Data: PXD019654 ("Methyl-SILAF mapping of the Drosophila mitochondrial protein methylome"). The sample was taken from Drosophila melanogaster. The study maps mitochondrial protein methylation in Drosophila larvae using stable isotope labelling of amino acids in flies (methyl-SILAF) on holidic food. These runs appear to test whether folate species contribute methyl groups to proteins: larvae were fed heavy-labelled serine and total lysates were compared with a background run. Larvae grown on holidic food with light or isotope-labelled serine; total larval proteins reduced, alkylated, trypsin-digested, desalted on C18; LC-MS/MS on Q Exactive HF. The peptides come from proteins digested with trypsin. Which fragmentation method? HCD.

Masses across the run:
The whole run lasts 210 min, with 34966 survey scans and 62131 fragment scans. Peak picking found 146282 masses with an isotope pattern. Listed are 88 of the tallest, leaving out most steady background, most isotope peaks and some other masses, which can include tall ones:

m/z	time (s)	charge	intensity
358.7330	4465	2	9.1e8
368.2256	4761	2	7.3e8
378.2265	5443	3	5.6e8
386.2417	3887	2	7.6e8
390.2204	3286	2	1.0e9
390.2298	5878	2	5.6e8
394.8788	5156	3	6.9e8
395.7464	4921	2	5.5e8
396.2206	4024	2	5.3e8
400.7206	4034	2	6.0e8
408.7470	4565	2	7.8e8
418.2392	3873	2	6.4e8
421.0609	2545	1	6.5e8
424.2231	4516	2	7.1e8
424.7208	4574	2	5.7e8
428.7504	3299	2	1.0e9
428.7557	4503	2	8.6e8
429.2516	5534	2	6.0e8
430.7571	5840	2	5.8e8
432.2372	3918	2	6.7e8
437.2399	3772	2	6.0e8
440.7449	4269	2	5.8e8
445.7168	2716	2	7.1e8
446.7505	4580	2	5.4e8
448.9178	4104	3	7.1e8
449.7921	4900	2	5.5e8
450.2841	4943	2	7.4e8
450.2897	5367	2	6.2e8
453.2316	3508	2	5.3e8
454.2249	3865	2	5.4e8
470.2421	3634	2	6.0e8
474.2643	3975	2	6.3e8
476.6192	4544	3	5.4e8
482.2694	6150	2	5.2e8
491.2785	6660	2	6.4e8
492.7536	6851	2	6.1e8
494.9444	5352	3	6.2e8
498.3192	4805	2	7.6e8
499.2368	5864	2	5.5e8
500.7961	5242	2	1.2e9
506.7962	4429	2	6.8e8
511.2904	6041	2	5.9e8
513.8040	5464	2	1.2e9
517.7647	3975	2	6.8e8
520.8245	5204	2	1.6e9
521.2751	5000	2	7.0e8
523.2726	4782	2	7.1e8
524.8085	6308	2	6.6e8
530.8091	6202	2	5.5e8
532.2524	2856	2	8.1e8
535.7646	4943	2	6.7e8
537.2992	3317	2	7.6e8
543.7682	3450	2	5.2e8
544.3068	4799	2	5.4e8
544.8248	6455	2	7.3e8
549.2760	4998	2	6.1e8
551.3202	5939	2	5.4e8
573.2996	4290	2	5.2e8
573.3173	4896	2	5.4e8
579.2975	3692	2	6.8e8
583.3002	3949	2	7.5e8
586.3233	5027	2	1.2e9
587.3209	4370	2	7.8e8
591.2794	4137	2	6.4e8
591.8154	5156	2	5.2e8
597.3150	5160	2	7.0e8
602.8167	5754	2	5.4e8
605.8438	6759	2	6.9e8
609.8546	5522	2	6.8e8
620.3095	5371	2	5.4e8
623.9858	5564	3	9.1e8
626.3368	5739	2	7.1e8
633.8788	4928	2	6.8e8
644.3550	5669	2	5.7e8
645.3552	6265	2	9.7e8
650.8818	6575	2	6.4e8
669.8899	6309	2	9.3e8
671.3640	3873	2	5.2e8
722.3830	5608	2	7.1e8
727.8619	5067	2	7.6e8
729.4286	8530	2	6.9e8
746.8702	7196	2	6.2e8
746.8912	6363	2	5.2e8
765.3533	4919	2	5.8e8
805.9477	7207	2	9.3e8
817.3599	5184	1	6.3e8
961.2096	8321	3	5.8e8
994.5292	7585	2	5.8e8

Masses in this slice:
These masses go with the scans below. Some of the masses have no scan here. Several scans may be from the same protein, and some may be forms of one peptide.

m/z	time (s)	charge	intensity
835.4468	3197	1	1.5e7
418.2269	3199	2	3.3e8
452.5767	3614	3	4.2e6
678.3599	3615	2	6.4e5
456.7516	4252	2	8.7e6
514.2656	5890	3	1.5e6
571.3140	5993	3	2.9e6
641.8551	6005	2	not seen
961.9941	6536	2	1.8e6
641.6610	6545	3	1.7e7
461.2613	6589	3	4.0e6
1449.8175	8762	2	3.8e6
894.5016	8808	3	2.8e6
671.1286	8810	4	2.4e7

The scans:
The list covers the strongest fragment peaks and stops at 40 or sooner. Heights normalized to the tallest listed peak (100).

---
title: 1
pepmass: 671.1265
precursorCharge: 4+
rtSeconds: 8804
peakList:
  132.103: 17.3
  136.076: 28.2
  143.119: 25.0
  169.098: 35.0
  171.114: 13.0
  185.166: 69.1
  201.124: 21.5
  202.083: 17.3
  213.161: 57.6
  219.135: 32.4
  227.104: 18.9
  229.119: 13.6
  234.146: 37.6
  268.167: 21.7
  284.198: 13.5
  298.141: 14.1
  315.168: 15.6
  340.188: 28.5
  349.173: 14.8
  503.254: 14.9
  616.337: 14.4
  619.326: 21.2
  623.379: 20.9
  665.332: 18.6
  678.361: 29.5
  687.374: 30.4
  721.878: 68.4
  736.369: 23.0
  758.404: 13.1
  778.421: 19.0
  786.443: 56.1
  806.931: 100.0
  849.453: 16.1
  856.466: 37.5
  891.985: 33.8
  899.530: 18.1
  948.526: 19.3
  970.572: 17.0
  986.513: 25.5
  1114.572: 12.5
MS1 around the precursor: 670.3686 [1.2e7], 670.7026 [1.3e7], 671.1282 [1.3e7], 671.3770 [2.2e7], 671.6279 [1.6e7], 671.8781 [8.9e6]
Interpretation: IVAPELYIAVGISGAIQHLAGMKDSK, probability 99%
Protein: LD07532p (wal, Q7KLW5)
Peak annotations:
- 806.931: y16++
- 185.166: a2+
- 721.878: y14++
- 213.161: b2+
- 786.443: b7+
- 234.146: y2+
- 856.466: y17++
- 169.098: int. AP
- 891.985: y18++
- 687.374: int. PELYIA
- 678.361: y13++
- 340.188: int. PEL
- 136.076: imm Y
- 986.513: y9+
- 143.119: int. VA-CO
- 736.369: y7+
- 268.167: int. VAP
- 201.124: int. IS
- 623.379: b6+
- 948.526: y19++
- 778.421: y15++
- 227.104: int. PE
- 665.332: y6+
- 899.530: b8+
- 970.572: b9+
- 849.453: y8+
- 315.168: int. GISG
- 503.254: int. PELY
- 349.173: y3+
- 616.337: int. PELYI
- 298.141: int. APE
- 284.198: b3+
- 171.114: int. VA
- 1114.572: y10+

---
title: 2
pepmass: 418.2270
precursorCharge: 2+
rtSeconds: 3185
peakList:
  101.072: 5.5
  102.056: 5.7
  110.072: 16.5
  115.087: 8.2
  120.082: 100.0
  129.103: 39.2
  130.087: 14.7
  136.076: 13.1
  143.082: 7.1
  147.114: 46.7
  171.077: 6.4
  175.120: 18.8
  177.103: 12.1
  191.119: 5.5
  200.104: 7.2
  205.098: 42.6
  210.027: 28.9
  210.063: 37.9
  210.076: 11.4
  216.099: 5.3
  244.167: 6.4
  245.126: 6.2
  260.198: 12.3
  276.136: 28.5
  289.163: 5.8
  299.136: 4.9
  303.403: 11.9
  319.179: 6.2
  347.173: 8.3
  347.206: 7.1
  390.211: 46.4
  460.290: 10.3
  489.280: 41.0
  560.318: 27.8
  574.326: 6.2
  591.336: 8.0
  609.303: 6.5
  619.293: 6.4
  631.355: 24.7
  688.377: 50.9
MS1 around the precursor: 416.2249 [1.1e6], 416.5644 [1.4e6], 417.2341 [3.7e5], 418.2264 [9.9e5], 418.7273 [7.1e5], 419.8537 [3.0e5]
Interpretation: FGAAVGASR, probability 99%
Protein: LD07532p (wal, Q7KLW5)
Peak annotations:
- 120.082: imm F
- 688.377: y8+
- 390.211: y4+
- 205.098: b2+
- 489.280: y5+
- 276.136: b3+
- 560.318: y6+
- 631.355: y7+
- 175.120: y1+
- 177.103: a2+
- 347.173: b4+
- 115.087: int. AA-CO
- 200.104: int. GAA
- 143.082: int. AA
- 245.126: y2-NH3+
- 319.179: a4+
- 216.099: int. GAS

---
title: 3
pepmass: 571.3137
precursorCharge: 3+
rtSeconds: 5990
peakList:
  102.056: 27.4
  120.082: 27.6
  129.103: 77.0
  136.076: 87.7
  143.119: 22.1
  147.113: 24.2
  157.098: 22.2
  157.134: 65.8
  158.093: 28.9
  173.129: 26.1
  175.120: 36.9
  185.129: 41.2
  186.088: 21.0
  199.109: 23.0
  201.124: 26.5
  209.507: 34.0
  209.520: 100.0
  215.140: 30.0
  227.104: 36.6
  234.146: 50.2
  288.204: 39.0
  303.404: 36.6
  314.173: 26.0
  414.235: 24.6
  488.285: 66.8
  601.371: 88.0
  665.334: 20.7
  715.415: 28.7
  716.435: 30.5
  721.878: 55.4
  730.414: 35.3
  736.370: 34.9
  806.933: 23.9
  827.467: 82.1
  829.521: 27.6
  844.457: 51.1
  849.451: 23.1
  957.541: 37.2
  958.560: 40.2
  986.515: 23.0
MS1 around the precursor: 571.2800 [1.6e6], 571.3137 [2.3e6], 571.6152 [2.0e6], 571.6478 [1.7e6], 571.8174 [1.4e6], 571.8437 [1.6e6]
Against scan 1, the neutral mass is about 969.56 Da lighter. The peaks in common include scan 1's y2+, y6+, y7+, y8+, y9+, y14++ and y16++.
Interpretation: VGISGAIQHLAGMKDSK, probability 99%
Protein: LD07532p (wal, Q7KLW5)
Peak annotations:
- 129.103: a2+
- 721.878: y14++
- 234.146: y2+
- 958.560: b10-H2O+
- 736.370: y7+
- 414.235: b5+
- 147.113: y1+
- 806.933: y16++
- 849.451: y8+
- 986.515: y9+
- 157.098: b2+
- 665.334: y6+

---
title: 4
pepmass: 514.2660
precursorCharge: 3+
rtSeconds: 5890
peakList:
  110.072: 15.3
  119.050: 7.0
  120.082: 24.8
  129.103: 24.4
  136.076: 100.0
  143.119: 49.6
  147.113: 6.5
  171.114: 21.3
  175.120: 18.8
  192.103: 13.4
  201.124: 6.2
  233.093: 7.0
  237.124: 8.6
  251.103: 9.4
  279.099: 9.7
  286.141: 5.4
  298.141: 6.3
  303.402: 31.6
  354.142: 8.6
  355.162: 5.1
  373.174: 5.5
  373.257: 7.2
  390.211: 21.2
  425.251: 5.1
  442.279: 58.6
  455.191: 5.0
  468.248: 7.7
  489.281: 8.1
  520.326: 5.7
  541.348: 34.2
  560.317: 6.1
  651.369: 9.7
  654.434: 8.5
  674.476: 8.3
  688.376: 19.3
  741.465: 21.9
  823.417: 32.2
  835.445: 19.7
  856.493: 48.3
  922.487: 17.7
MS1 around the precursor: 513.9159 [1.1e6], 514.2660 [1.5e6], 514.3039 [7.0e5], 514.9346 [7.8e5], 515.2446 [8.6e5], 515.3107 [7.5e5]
Compared with scan 2, this peptide measures about 705.34 Da heavier. The peaks in common include that scan's y1+, y4+, y5+, y6+ and y8+.
Interpretation: YDLADKFGAAVGASR, probability 99%
Protein: LD07532p (wal, Q7KLW5)
Peak annotations:
- 136.076: imm Y
- 120.082: imm F
- 390.211: y4+
- 835.445: y9+
- 688.376: y8+
- 175.120: y1+
- 279.099: b2+
- 251.103: a2+
- 489.281: y5+
- 560.317: y6+

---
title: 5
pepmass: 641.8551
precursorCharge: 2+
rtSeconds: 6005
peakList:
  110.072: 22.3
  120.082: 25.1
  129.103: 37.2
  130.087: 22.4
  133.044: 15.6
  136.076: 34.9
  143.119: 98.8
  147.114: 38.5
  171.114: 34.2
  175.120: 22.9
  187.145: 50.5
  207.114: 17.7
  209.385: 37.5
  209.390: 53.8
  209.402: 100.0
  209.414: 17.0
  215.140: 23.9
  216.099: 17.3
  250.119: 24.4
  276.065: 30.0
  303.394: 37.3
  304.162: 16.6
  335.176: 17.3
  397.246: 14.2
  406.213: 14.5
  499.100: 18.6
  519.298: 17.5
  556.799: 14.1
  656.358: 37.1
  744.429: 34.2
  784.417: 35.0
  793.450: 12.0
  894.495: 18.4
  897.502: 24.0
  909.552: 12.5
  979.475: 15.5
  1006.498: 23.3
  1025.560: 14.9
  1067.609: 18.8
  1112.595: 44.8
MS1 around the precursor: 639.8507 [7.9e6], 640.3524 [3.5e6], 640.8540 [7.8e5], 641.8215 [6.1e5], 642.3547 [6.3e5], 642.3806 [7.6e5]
Interpretation: GISGAIQHLAGMK, probability 99%
Protein: LD07532p (wal, Q7KLW5)
Peak annotations:
- 143.119: a2+
- 1112.595: y11+
- 147.114: y1+
- 129.103: y1-H2O+
- 656.358: y6+
- 784.417: y7+
- 171.114: b2+
- 897.502: y8+
- 130.087: y1-NH3+
- 110.072: imm H
- 519.298: y5+
- 216.099: int. SGA
- 335.176: y3+
- 1025.560: y10+
- 406.213: y4+
- 556.799: y11++

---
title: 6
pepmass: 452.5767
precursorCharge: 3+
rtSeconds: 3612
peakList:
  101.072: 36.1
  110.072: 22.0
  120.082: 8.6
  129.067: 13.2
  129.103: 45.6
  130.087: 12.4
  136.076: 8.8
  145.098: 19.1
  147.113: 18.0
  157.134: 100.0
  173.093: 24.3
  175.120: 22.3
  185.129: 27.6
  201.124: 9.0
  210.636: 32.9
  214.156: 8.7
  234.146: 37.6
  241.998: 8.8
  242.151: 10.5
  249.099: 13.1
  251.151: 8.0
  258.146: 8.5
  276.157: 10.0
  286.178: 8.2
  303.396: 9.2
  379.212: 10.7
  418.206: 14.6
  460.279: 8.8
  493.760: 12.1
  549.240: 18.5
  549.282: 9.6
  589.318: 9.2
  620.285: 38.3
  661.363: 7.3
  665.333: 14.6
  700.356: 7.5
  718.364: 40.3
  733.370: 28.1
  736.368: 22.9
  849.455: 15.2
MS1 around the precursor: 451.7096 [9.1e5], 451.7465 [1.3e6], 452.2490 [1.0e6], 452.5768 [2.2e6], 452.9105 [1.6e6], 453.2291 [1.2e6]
Relative to scan 3, this peptide measures about 356.21 Da lighter. Recurring here: that scan's y1+, y2+, y6+, y7+ and y8+.
Interpretation: GAIQHLAGMKDSK, probability 99%
Protein: LD07532p (wal, Q7KLW5)
Peak annotations:
- 129.103: y1-H2O+
- 718.364: y7-H2O+
- 234.146: y2+
- 101.072: a2+
- 736.368: y7+
- 110.072: imm H
- 147.113: y1+
- 849.455: y8+
- 665.333: y6+
- 129.067: b2+
- 130.087: y1-NH3+
- 493.760: y9++
- 379.212: int. IQH
- 242.151: b3+
- 549.282: y10-NH3++
- 214.156: a3+

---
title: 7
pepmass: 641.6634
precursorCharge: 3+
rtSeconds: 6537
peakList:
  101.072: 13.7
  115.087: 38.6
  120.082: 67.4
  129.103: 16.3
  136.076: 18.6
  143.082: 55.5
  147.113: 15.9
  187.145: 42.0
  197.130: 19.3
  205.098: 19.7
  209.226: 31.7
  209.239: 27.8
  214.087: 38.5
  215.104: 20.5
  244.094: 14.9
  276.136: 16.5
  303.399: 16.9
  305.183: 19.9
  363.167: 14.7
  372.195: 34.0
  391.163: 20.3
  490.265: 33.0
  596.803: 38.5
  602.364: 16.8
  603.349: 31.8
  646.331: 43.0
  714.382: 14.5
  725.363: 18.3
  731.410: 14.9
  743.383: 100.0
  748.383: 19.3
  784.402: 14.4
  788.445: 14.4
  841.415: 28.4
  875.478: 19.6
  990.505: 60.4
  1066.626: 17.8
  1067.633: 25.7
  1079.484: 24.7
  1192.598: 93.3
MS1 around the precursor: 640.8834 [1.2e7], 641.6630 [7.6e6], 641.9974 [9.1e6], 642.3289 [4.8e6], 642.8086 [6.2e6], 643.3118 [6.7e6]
Interpretation: AAVDAGFVPNDLQIGQTGK with a sodium ion in place of a proton (+21.982 Da) (unlocalised), probability 90%
Protein: LD07532p (wal, Q7KLW5)
Peak annotations:
- 1192.598: y11+
- 120.082: imm F
- 143.082: b2+
- 646.331: y12++
- 115.087: a2+
- 596.803: y11++
- 490.265: y5+
- 603.349: y6+
- 841.415: y16++
- 1079.484: b11+
- 215.104: int. VD
- 391.163: int. DAGF
- 305.183: y3+
- 205.098: int. GF
- 748.383: y14++
- 197.130: int. VP
- 276.136: int. AGF
- 129.103: y1-H2O+
- 147.113: y1+
- 244.094: int. DAG
- 731.410: y7+
- 714.382: y7-NH3+
- 101.072: imm Q

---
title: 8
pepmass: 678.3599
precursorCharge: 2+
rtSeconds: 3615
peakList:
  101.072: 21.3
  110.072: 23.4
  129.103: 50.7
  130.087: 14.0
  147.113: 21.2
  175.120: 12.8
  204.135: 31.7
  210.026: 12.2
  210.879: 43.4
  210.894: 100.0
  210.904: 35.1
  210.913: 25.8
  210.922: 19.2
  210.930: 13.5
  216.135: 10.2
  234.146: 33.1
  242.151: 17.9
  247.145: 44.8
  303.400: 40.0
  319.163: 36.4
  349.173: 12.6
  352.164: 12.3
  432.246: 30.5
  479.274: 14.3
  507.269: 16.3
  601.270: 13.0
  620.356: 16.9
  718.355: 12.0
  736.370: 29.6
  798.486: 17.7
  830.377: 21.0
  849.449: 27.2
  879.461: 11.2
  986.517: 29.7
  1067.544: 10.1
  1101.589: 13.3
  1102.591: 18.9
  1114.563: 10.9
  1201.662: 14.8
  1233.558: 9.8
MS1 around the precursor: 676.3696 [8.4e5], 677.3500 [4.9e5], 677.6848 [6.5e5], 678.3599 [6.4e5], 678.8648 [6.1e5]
The same neutral mass as scan 6, at another charge and at about the same time. Recurring here: that scan's b3+, y1+, y2+, y7+ and y8+.
Interpretation: GAIQHLAGMKDSK, probability 99%
Protein: LD07532p (wal, Q7KLW5)
Peak annotations:
- 129.103: y1-H2O+
- 234.146: y2+
- 986.517: y9+
- 736.370: y7+
- 849.449: y8+
- 110.072: imm H
- 101.072: a2+
- 147.113: y1+
- 242.151: b3+
- 620.356: b6+
- 507.269: b5+
- 479.274: a5+
- 130.087: y1-NH3+
- 349.173: y3+
- 718.355: y7-H2O+
- 879.461: b9+
- 1114.563: y10+
- 216.135: y2-H2O+

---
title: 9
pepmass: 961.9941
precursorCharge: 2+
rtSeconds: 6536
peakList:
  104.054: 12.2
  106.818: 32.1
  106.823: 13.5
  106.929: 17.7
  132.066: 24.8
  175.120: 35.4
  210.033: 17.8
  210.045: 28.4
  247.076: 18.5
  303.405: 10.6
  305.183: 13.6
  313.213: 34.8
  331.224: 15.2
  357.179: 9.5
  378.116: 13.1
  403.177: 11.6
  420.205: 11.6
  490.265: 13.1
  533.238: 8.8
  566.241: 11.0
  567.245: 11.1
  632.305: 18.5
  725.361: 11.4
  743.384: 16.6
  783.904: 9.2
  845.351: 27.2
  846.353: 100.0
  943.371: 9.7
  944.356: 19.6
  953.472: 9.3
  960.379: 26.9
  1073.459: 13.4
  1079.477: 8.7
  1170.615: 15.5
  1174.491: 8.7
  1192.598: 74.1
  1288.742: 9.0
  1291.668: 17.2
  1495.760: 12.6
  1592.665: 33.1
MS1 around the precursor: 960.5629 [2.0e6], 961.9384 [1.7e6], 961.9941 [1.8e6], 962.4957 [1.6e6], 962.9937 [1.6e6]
Interpretation: AAVDAGFVPNDLQIGQTGK with a sodium ion in place of a proton (+21.982 Da) (unlocalised), probability 40%
Protein: LD07532p (wal, Q7KLW5), if the peptide is right
Peak annotations:
- 1192.598: y11+
- 632.305: b7+
- 1291.668: y12+
- 305.183: y3+
- 490.265: y5+
- 1495.760: y14+
- 357.179: b4+
- 953.472: precursor-NH3++
- 783.904: y15++
- 1079.477: b11+

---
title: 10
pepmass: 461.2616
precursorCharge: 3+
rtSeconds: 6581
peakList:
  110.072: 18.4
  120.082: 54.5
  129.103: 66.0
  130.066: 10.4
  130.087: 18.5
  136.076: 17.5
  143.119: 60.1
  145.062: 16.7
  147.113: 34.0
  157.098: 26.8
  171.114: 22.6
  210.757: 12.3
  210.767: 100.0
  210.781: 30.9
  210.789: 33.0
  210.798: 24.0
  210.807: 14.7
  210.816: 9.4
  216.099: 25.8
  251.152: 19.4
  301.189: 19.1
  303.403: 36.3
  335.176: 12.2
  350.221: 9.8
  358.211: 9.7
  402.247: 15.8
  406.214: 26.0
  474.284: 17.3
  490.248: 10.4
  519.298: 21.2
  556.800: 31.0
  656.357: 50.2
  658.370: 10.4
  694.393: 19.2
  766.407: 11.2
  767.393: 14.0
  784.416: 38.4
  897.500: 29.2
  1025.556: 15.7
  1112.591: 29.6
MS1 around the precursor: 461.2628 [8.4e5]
Against scan 5, this peptide measures about 99.07 Da heavier. Shared peaks include scan 5's y4+, y5+, y6+, y7+, y8+, y10+, y11+ and y11++.
Interpretation: VGISGAIQHLAGMK, probability 99%
Protein: LD07532p (wal, Q7KLW5)
Peak annotations:
- 129.103: a2+
- 143.119: int. GI-CO
- 656.357: y6+
- 784.416: y7+
- 147.113: y1+
- 556.800: y11++
- 1112.591: y11+
- 897.500: y8+
- 157.098: b2+
- 406.214: y4+
- 216.099: int. SGA
- 171.114: int. GI
- 519.298: y5+
- 251.152: int. HL
- 130.087: y1-NH3+
- 110.072: imm H
- 145.062: int. SG
- 1025.556: y10+
- 767.393: y7-NH3+
- 335.176: y3+

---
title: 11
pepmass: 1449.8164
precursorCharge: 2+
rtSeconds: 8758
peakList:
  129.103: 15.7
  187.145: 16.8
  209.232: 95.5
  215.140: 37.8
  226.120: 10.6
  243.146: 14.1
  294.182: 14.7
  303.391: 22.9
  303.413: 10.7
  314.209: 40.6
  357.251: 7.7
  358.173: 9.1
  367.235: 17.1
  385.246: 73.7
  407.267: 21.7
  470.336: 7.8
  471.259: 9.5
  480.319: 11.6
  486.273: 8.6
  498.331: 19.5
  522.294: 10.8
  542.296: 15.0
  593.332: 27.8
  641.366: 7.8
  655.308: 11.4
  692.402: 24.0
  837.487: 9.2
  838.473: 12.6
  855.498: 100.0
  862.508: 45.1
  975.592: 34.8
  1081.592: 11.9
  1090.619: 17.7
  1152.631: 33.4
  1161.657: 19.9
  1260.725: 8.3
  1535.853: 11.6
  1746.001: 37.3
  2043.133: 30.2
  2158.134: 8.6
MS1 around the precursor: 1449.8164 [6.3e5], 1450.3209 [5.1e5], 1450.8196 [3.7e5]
Interpretation: TIVAINKDPEAPIFQVADIGIVADLFK selected as M+1, probability 99%
Protein: LD07532p (wal, Q7KLW5)
Peak annotations:
- 855.498: b8+
- 385.246: b4+
- 862.508: y8+
- 314.209: b3+
- 215.140: b2+
- 1746.001: y16+
- 975.592: y9+
- 1152.631: b11+
- 2043.133: y19+
- 593.332: y5+
- 692.402: y6+
- 407.267: y3+
- 1161.657: y11+
- 498.331: b5+
- 1090.619: y10+
- 367.235: b4-H2O+
- 187.145: a2+
- 129.103: y1-H2O+
- 294.182: y2+
- 243.146: int. NK
- 838.473: b8-NH3+
- 1081.592: b10+
- 480.319: b5-H2O+
- 1535.853: y14+
- 522.294: y4+
- 471.259: int. INKD
- 837.487: b8-H2O+
- 358.173: int. NKD
- 486.273: int. PIFQ
- 1260.725: y12+
- 470.336: a5+
- 357.251: a4+

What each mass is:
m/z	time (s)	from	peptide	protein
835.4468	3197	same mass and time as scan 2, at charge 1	FGAAVGASR	wal
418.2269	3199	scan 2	FGAAVGASR	wal
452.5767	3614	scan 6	GAIQHLAGMKDSK	wal
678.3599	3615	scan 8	GAIQHLAGMKDSK	wal
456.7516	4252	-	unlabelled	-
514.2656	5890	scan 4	YDLADKFGAAVGASR	wal
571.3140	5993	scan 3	VGISGAIQHLAGMKDSK	wal
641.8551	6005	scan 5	GISGAIQHLAGMK	wal
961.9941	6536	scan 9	AAVDAGFVPNDLQIGQTGK + a sodium ion in place of a proton (+21.982 Da) (site open) (only a guess)	wal, if the peptide is right
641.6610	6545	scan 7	AAVDAGFVPNDLQIGQTGK + a sodium ion in place of a proton (+21.982 Da) (site open)	wal
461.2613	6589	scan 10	VGISGAIQHLAGMK	wal
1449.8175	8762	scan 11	TIVAINKDPEAPIFQVADIGIVADLFK selected as M+1	wal
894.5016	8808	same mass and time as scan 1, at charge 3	IVAPELYIAVGISGAIQHLAGMKDSK	wal
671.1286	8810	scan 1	IVAPELYIAVGISGAIQHLAGMKDSK	wal

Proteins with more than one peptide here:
- Scans 1, 2, 3, 4, 5, 6, 7, 8, 10 and 11: 9 peptides of LD07532p (wal, Q7KLW5). These scans cover residues 245-331 of its 340 residues. Scan 9 may belong here too.